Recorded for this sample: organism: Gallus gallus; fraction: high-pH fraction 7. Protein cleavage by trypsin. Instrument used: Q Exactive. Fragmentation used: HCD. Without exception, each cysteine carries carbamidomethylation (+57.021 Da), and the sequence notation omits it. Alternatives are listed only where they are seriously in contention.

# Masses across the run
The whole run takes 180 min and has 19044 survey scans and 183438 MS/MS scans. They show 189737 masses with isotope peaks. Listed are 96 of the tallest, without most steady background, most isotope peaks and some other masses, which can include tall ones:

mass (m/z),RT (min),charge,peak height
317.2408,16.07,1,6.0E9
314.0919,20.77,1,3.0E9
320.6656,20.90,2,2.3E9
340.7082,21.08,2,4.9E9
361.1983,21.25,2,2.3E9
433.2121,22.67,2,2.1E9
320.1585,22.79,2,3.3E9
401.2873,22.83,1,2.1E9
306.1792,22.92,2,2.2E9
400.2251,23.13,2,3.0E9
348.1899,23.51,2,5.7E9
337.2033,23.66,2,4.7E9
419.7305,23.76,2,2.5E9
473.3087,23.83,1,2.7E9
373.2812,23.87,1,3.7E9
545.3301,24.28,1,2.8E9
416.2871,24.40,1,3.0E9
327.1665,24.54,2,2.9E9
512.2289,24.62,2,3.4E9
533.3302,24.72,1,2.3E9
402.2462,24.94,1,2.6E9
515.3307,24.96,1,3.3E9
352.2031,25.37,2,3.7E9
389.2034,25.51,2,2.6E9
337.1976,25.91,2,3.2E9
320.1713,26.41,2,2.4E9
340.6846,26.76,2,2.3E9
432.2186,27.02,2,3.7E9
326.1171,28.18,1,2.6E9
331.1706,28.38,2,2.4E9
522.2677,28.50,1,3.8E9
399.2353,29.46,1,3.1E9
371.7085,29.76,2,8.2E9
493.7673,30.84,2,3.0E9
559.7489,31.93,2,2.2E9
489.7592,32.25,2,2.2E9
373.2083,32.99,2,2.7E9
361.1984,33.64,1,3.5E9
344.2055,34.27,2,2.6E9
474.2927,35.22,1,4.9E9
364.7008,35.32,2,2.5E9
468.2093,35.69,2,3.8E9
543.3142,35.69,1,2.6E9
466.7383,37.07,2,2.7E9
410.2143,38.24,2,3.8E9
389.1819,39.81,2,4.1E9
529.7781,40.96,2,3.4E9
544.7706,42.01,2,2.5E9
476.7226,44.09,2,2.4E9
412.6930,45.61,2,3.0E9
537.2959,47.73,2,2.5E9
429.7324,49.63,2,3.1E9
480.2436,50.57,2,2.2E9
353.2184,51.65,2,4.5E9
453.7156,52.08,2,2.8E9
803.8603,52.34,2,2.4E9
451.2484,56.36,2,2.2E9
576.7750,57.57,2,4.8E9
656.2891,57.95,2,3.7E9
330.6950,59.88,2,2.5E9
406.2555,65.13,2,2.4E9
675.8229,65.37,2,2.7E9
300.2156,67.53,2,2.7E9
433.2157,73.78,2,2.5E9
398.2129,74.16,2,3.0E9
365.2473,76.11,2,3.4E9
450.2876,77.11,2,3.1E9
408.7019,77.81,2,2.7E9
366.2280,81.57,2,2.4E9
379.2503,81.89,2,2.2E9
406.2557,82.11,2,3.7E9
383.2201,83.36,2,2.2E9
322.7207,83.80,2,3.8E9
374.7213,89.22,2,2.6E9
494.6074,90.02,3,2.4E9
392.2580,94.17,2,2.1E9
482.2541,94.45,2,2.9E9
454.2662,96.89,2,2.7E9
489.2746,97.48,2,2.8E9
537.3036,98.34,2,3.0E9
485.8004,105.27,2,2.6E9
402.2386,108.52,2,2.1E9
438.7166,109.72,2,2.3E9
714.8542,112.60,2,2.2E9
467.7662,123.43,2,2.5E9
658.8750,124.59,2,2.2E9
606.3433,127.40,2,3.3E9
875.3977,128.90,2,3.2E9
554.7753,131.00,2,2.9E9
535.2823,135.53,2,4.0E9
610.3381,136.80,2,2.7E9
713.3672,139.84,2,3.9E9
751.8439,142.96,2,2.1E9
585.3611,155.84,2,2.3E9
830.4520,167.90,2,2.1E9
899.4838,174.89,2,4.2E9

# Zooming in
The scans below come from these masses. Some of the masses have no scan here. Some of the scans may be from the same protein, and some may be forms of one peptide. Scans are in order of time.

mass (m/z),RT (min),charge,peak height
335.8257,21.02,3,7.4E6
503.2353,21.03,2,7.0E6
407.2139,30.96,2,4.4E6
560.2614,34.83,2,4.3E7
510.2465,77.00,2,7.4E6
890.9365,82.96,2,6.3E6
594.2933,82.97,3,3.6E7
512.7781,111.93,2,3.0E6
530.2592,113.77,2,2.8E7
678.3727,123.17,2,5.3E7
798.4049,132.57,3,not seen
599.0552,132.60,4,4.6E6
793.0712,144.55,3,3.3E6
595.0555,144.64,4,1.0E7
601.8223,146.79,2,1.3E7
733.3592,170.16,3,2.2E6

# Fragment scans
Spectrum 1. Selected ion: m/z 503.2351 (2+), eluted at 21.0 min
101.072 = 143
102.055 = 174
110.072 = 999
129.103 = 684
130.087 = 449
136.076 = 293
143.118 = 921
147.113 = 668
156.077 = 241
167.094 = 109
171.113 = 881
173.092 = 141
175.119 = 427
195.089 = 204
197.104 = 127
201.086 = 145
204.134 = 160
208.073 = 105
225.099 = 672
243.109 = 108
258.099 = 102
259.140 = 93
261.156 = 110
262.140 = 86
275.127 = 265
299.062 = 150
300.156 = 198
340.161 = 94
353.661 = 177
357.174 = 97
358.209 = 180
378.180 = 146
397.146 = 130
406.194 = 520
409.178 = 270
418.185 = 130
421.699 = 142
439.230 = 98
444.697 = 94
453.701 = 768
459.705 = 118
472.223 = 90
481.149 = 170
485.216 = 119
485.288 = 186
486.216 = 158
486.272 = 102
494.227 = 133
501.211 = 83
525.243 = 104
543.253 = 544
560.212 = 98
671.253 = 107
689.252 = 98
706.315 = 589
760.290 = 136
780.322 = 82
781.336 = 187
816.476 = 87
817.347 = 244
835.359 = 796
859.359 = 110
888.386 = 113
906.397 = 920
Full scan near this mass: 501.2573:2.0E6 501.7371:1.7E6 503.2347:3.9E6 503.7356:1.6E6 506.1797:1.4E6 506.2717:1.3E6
Match: VAEYHGSDK
Conf.: 99%
Also possible: none in contention
Source protein: Type 2 lactosamine alpha-2,3-sialyltransferase (ST3GAL6, A0A8V0XRF2)
Interpreted peaks: 102.055 is imm(E); 110.072 is imm(H); 129.103 is y1-H2O; 130.087 is y1-NH3; 136.076 is imm(Y); 143.118 is a2; 147.113 is y1; 171.113 is b2; 173.092 is internal-AE-CO; 195.089 is y4-NH3 2+; 201.086 is internal-AE; 262.140 is y2; 300.156 is b3; 353.661 is y6 2+; 397.146 is internal-HGSD; 406.194 is y4; 409.178 is y7-H2O 2+; 418.185 is y7 2+; 444.697 is y8-H2O 2+; 453.701 is y8 2+; 494.227 is precursor-H2O 2+; 501.211 is internal-AEYH; 525.243 is y5-H2O; 543.253 is y5; 706.315 is y6; 817.347 is y7-H2O; 835.359 is y7; 859.359 is b8; 888.386 is y8-H2O; 906.397 is y8

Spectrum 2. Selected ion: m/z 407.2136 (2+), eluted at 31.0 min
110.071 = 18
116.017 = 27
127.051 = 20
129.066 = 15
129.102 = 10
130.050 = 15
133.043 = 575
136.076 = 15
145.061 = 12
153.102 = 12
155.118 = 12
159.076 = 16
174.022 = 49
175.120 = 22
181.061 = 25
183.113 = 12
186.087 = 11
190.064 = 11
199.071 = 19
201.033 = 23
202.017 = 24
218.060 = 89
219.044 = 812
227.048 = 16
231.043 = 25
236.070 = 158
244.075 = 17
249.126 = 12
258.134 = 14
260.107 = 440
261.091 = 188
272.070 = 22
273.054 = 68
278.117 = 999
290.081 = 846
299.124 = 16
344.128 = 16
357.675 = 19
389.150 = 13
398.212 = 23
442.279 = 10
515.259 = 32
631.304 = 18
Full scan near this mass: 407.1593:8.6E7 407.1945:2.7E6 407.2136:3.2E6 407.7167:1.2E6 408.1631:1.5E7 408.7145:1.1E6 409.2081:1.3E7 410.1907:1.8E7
Match: none found

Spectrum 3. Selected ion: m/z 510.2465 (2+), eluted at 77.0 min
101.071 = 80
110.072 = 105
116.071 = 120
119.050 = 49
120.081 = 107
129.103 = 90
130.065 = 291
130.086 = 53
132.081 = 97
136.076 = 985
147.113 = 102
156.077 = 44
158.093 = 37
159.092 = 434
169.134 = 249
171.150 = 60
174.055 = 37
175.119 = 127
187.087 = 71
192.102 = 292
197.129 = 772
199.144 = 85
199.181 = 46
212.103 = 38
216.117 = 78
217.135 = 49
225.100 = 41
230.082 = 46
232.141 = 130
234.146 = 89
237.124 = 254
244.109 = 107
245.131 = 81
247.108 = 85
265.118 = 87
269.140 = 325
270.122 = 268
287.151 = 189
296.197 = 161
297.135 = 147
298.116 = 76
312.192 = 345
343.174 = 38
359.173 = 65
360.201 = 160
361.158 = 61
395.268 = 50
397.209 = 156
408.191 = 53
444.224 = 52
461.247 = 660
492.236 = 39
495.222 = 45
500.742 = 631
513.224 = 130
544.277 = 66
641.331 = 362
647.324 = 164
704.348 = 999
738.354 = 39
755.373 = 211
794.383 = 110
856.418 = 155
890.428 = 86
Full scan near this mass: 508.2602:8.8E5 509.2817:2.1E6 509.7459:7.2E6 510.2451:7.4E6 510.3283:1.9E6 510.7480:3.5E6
Match: YTNPFYSK
Conf.: 99%
Also possible: none in contention
Source protein: Myotubularin (MTM1, A0A8V0YDK9)
Interpreted peaks: 120.081 is imm(F); 129.103 is y1-H2O; 130.086 is y1-NH3; 136.076 is imm(Y); 147.113 is y1; 234.146 is y2; 237.124 is a2; 247.108 is b2-H2O; 265.118 is b2; 359.173 is internal-NPF; 397.209 is y3; 408.191 is internal-PFY; 495.222 is internal-PFYS; 544.277 is y4; 641.331 is y5; 738.354 is y6-NH3; 755.373 is y6; 856.418 is y7
Apparently also in the isolation window: QWGWTQGR, 2+, precursor 509.75. Ions: 175.119 is y1; 232.141 is y2; 360.201 is y3; 461.247 is y4; 647.324 is y5; 704.348 is y6; 890.428 is y7

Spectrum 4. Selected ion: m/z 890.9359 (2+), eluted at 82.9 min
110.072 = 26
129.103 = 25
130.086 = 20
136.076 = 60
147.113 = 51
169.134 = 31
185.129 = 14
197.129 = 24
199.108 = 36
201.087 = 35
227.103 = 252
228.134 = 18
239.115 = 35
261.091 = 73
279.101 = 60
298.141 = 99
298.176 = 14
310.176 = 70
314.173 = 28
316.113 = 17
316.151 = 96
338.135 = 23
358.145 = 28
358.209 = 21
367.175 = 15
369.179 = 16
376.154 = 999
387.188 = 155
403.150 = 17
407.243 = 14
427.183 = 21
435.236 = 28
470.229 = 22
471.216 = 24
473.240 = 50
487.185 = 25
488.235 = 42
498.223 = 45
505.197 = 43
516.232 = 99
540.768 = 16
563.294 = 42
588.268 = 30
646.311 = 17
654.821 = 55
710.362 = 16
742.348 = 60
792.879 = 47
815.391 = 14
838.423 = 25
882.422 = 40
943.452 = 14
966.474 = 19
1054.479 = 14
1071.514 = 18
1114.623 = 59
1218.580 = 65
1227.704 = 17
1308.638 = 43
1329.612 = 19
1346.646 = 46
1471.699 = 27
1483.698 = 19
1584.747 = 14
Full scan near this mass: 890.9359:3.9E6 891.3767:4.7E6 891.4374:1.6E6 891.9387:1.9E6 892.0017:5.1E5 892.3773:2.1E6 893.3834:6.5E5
Match: PVTHQFQQNLDYYK
Conf.: 99%
Also possible: none in contention
Source protein: TBC1 domain family member 5 (TBC1D5, A0A8V0X5W4)
Interpreted peaks: 110.072 is imm(H); 129.103 is y1-H2O; 130.086 is y1-NH3; 136.076 is imm(Y); 147.113 is y1; 169.134 is a2; 197.129 is b2; 298.176 is b3; 310.176 is y2; 367.175 is internal-THQ; 407.243 is a4; 435.236 is b4; 473.240 is y3; 540.768 is b9 2+; 563.294 is b5; 588.268 is y4; 646.311 is b11-NH3 2+; 654.821 is b11 2+; 710.362 is b6; 742.348 is y11 2+; 792.879 is y12 2+; 815.391 is y6; 838.423 is b7; 882.422 is precursor-NH3 2+; 943.452 is y7; 966.474 is b8; 1054.479 is y8-NH3; 1071.514 is y8; 1218.580 is y9; 1308.638 is b11; 1329.612 is y10-NH3; 1346.646 is y10; 1471.699 is b12; 1483.698 is y11; 1584.747 is y12

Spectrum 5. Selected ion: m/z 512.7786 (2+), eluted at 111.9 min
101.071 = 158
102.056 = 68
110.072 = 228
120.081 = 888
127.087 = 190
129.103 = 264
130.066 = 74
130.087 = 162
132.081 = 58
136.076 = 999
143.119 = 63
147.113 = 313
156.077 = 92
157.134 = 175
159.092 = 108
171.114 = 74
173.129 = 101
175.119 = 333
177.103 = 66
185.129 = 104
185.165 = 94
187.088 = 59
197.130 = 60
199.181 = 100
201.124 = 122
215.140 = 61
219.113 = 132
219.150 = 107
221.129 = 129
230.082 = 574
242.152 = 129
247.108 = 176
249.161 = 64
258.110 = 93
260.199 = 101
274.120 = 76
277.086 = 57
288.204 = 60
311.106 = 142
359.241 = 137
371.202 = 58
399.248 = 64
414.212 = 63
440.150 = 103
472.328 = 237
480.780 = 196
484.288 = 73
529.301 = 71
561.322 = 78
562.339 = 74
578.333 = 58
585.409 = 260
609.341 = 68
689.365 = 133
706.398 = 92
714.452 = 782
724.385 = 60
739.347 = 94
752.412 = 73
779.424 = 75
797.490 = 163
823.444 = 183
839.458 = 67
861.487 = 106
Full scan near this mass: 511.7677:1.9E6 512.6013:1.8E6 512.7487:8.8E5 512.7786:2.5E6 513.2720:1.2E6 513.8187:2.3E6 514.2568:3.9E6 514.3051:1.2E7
Match: YM[+15.9949]ELLALR
Conf.: 99%
Also possible: none in contention
Source protein: Myotubularin (MTM1, A0A8V0YDK9)
Interpreted peaks: 102.056 is imm(E); 136.076 is imm(Y); 175.119 is y1; 247.108 is b2-CH4SO; 288.204 is y2; 311.106 is b2; 359.241 is y3; 440.150 is b3; 472.328 is y4; 480.780 is precursor-CH4SO 2+; 585.409 is y5; 714.452 is y6; 797.490 is y7-CH4SO; 861.487 is y7

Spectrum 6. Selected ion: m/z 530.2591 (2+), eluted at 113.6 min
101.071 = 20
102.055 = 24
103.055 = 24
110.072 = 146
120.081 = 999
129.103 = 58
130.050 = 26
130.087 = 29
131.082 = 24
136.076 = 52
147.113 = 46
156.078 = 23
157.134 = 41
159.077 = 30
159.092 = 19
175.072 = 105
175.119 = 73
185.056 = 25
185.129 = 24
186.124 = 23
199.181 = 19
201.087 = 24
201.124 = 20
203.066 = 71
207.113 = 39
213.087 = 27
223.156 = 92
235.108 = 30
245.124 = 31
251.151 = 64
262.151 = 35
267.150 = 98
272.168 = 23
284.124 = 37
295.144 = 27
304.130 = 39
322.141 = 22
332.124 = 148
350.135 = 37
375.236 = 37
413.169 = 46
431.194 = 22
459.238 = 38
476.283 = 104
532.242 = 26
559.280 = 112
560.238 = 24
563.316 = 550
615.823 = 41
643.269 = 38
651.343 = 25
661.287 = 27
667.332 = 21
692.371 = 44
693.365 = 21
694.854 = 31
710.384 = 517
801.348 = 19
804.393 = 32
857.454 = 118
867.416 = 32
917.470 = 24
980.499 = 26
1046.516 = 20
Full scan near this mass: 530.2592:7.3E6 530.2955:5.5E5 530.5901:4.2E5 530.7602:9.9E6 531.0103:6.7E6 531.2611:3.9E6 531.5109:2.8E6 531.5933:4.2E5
Match: DSFFSTISR
Conf.: 99%
Also possible: none in contention
Source protein: TBC1 domain family member 5 (TBC1D5, A0A8V0X5W4)
Interpreted peaks: 120.081 is imm(F); 175.072 is a2; 175.119 is y1; 185.056 is b2-H2O; 201.124 is internal-IS; 203.066 is b2; 207.113 is internal-SF-CO; 235.108 is internal-SF; 245.124 is y2-NH3; 262.151 is y2; 267.150 is internal-FF-CO; 295.144 is internal-FF; 322.141 is a3; 332.124 is b3-H2O; 350.135 is b3; 375.236 is y3; 476.283 is y4; 563.316 is y5; 692.371 is y6-H2O; 710.384 is y6; 857.454 is y7

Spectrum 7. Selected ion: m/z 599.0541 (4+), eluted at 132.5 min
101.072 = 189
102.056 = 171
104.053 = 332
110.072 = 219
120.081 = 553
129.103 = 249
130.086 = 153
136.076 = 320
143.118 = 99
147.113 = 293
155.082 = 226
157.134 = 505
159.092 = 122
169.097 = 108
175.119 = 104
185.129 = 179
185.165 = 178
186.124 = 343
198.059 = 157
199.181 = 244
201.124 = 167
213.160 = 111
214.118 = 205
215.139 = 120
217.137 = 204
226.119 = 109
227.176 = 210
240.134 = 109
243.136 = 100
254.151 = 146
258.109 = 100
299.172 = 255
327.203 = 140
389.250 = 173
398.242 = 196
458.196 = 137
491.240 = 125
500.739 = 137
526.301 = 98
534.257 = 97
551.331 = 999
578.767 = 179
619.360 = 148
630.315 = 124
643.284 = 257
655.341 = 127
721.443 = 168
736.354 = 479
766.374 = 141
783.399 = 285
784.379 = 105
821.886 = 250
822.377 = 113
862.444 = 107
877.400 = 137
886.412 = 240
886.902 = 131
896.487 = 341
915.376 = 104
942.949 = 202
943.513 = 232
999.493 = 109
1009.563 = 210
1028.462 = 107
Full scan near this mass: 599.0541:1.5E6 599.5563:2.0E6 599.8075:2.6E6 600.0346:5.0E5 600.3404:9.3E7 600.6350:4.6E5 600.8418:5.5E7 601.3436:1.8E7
Match: MM[+15.9949]NTHLGNIQEVILQEHLEK
Conf.: 65%
Also possible: M[+15.9949]MNTHLGNIQEVILQEHLEK - 35%
Source protein: TBC1 domain family member 5 (TBC1D5, A0A8V0X5W4)
Interpreted peaks under the best match: 101.072 is imm(Q); 102.056 is imm(E); 104.053 is imm(M); 110.072 is imm(H); 129.103 is y1-H2O; 130.086 is y1-NH3; 147.113 is y1; 398.242 is internal-LGNI; 458.196 is b8 2+; 526.301 is y4; 578.767 is b10 2+; 643.284 is b11 2+; 655.341 is y5; 766.374 is y6-NH3; 783.399 is y6; 896.487 is y7; 915.376 is b8; 1009.563 is y8; 1028.462 is b9

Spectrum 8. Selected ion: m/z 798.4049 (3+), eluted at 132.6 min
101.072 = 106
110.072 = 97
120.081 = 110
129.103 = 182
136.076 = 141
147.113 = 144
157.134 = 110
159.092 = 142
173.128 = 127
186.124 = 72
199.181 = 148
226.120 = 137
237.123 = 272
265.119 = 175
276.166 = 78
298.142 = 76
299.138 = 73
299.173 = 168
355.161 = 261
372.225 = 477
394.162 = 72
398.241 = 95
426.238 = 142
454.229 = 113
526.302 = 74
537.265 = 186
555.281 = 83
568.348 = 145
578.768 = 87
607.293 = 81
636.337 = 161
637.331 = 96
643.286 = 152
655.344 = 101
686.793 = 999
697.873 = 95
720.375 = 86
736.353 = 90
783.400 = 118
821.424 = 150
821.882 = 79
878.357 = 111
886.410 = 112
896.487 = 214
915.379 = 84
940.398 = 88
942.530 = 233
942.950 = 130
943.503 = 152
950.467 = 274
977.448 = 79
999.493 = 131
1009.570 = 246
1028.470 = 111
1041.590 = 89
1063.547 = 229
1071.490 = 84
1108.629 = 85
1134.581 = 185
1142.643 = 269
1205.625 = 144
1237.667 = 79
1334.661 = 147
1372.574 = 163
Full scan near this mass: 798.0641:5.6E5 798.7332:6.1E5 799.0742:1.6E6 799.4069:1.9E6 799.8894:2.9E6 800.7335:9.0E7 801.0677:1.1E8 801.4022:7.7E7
Match: MM[+15.9949]NTHLGNIQEVILQEHLEK
Conf.: 60%
Also possible: M[+15.9949]MNTHLGNIQEVILQEHLEK - 40%
Source protein: TBC1 domain family member 5 (TBC1D5, A0A8V0X5W4)
Interpreted peaks under the best match: 101.072 is imm(Q); 110.072 is imm(H); 129.103 is y1-H2O; 147.113 is y1; 526.302 is y4; 578.768 is b10 2+; 637.331 is y5-H2O; 643.286 is b11 2+; 655.344 is y5; 783.400 is y6; 896.487 is y7; 915.379 is b8; 1009.570 is y8; 1028.470 is b9; 1108.629 is y9; 1237.667 is y10

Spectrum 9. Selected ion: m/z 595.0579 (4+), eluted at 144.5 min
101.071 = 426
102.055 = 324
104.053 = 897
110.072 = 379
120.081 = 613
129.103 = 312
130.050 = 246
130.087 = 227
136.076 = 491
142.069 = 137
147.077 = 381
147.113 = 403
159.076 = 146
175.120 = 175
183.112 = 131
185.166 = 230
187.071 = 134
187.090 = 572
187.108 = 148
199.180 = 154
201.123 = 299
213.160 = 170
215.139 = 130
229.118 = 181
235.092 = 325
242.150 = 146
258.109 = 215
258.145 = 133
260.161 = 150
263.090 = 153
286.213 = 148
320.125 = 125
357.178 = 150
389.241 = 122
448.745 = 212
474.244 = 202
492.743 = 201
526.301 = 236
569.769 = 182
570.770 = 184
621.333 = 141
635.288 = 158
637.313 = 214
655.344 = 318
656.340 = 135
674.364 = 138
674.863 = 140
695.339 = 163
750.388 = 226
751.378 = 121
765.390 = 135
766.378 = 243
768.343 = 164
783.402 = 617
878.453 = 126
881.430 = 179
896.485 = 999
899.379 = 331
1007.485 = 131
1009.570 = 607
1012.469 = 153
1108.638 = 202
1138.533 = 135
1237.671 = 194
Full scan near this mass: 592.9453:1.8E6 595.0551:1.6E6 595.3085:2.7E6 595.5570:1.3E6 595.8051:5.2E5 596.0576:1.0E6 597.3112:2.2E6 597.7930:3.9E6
Match: MMNTHLGNIQEVILQEHLEK
Conf.: 99%
Also possible: none in contention
Source protein: TBC1 domain family member 5 (TBC1D5, A0A8V0X5W4)
Interpreted peaks: 101.071 is imm(Q); 102.055 is imm(E); 104.053 is imm(M); 110.072 is imm(H); 129.103 is y1-H2O; 130.087 is y1-NH3; 147.113 is y1; 185.166 is internal-VI-CO; 201.123 is internal-EV-CO; 213.160 is internal-VI; 229.118 is internal-EV; 235.092 is a2; 242.150 is internal-IQ; 258.109 is internal-QE; 258.145 is y2-H2O; 263.090 is b2; 357.178 is internal-QEV; 389.241 is y3; 448.745 is y7 2+; 526.301 is y4; 570.770 is b10 2+; 635.288 is b11 2+; 655.344 is y5; 674.364 is y11-H2O 2+; 674.863 is y11-NH3 2+; 765.390 is y6-H2O; 766.378 is y6-NH3; 783.402 is y6; 896.485 is y7; 899.379 is b8; 1009.570 is y8; 1012.469 is b9; 1108.638 is y9; 1237.671 is y10

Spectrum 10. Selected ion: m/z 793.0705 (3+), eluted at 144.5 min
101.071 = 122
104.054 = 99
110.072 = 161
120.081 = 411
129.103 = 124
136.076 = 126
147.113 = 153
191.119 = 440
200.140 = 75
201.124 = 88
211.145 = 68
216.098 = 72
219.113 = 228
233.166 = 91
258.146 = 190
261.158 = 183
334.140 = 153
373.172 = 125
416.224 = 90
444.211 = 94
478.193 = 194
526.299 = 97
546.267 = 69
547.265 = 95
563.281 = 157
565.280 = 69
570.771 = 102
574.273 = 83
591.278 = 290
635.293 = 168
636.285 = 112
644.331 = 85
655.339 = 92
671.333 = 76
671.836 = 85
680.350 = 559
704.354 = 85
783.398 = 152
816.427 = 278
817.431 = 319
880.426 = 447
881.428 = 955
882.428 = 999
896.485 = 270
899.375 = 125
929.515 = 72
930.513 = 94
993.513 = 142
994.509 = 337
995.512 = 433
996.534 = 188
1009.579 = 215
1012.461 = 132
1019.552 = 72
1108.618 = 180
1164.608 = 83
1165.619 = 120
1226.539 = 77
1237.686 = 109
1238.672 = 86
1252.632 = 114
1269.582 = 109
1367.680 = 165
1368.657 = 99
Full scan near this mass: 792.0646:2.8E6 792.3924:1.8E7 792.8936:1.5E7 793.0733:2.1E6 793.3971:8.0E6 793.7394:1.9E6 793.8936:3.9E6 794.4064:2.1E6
The same neutral mass as scan 9, in a different charge state and at about the same time. Shared peaks include scan 9's y1, y4, y5, y6, y7, y8, y9 and y10.
Match: MMNTHLGNIQEVILQEHLEK
Conf.: 99%
Also possible: none in contention
Source protein: TBC1 domain family member 5 (TBC1D5, A0A8V0X5W4)
Interpreted peaks: 101.071 is imm(Q); 104.054 is imm(M); 110.072 is imm(H); 129.103 is y1-H2O; 147.113 is y1; 258.146 is y2-H2O; 526.299 is y4; 570.771 is b10 2+; 635.293 is b11 2+; 655.339 is y5; 783.398 is y6; 816.427 is y14-H2O 2+; 896.485 is y7; 899.375 is b8; 1009.579 is y8; 1012.461 is b9; 1108.618 is y9; 1237.686 is y10; 1269.582 is b11; 1368.657 is b12

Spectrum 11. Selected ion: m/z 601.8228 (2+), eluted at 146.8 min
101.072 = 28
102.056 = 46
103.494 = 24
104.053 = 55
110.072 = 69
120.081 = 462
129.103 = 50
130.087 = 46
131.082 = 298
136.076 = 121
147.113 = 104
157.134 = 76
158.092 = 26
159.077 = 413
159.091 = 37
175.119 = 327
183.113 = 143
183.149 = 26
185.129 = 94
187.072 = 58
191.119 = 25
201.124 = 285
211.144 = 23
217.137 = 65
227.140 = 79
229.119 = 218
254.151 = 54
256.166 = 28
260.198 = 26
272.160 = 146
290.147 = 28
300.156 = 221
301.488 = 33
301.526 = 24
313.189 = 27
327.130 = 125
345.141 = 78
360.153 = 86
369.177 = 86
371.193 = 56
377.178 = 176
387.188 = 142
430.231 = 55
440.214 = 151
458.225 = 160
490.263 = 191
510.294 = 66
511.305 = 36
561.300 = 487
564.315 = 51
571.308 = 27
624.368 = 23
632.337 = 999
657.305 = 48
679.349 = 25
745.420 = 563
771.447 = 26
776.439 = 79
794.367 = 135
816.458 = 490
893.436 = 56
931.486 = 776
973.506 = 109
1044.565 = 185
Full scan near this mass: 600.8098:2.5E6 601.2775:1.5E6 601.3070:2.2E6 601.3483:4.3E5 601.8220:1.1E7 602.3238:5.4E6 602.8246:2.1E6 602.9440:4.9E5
Match: SALDALAALSDR
Conf.: 99%
Also possible: none in contention
Source protein: BRCA1 associated ATM activator 1 (BRAT1, A0A8V0ZBQ7)
Interpreted peaks: 131.082 is a2; 157.134 is internal-AL-CO; 158.092 is y1-NH3; 159.077 is b2; 175.119 is y1; 183.113 is internal-LS-H2O; 185.129 is internal-AL; 187.072 is internal-DA; 201.124 is internal-LS; 229.119 is internal-LD; 254.151 is b3-H2O; 256.166 is internal-ALA; 272.160 is b3; 290.147 is y2; 300.156 is internal-ALD; 360.153 is y3-NH3; 369.177 is b4-H2O; 371.193 is internal-ALDA; 377.178 is y3; 387.188 is b4; 430.231 is a5; 440.214 is b5-H2O; 458.225 is b5; 490.263 is y4; 561.300 is y5; 571.308 is b6; 632.337 is y6; 745.420 is y7; 816.458 is y8; 931.486 is y9; 1044.565 is y10

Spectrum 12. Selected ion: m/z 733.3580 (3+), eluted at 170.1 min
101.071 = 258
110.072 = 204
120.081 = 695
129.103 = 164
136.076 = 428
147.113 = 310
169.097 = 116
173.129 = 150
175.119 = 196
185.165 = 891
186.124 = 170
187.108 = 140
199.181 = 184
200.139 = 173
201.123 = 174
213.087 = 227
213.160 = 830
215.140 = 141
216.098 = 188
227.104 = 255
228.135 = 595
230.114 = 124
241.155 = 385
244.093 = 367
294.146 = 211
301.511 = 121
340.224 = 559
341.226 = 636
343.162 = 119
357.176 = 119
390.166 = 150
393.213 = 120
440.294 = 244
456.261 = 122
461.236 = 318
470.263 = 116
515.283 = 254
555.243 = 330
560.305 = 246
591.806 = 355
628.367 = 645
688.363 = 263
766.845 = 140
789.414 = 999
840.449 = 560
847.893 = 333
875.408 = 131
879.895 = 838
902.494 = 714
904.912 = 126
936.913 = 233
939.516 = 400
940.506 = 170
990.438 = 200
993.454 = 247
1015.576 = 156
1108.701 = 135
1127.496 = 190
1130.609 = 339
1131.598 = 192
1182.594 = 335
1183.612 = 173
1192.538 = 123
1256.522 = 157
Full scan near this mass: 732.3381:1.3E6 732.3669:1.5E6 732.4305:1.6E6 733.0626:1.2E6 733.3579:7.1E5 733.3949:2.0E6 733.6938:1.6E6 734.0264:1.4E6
Match: VLLNPEYLEHDAYAM[+15.9949]FTR
Conf.: 99%
Also possible: none in contention
Source protein: TBC1 domain family member 5 (TBC1D5, A0A8V0X5W4)
Interpreted peaks: 110.072 is imm(H); 120.081 is imm(F); 136.076 is imm(Y); 175.119 is y1; 185.165 is a2; 213.160 is b2; 390.166 is internal-PEY; 555.243 is y9-H2O 2+; 766.845 is y12 2+; 847.893 is y14-CH4SO 2+; 875.408 is y7; 879.895 is y14 2+; 904.912 is y15-CH4SO 2+; 936.913 is y15 2+; 990.438 is y8; 993.454 is y16 2+; 1127.496 is y9; 1192.538 is y10-CH4SO

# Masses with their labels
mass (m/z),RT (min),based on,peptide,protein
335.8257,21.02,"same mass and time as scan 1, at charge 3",VAEYHGSDK,ST3GAL6
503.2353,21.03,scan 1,VAEYHGSDK,ST3GAL6
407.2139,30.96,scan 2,unknown,-
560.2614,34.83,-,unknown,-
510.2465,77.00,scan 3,YTNPFYSK,MTM1
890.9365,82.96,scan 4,PVTHQFQQNLDYYK,TBC1D5
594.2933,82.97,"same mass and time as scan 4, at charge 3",PVTHQFQQNLDYYK,TBC1D5
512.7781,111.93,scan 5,YM[+15.9949]ELLALR,MTM1
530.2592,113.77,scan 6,DSFFSTISR,TBC1D5
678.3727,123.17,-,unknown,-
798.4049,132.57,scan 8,MM[+15.9949]NTHLGNIQEVILQEHLEK (site uncertain),TBC1D5
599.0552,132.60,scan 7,MM[+15.9949]NTHLGNIQEVILQEHLEK (site uncertain),TBC1D5
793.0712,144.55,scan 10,MMNTHLGNIQEVILQEHLEK,TBC1D5
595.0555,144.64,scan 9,MMNTHLGNIQEVILQEHLEK,TBC1D5
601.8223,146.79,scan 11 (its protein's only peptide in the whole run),SALDALAALSDR,BRAT1 (rests on one peptide)
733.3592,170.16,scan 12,VLLNPEYLEHDAYAM[+15.9949]FTR,TBC1D5

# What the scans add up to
- Scans 3 and 5: 2 peptides of Myotubularin (MTM1, A0A8V0YDK9). These scans cover residues 521-528 and 569-576 of its 615 residues.
- Scans 4, 6, 7, 8, 9, 10 and 12: 4 peptides of TBC1 domain family member 5 (TBC1D5, A0A8V0X5W4). These scans cover residues 273-290, 454-467, 593-601 and 642-661 of its 828 residues.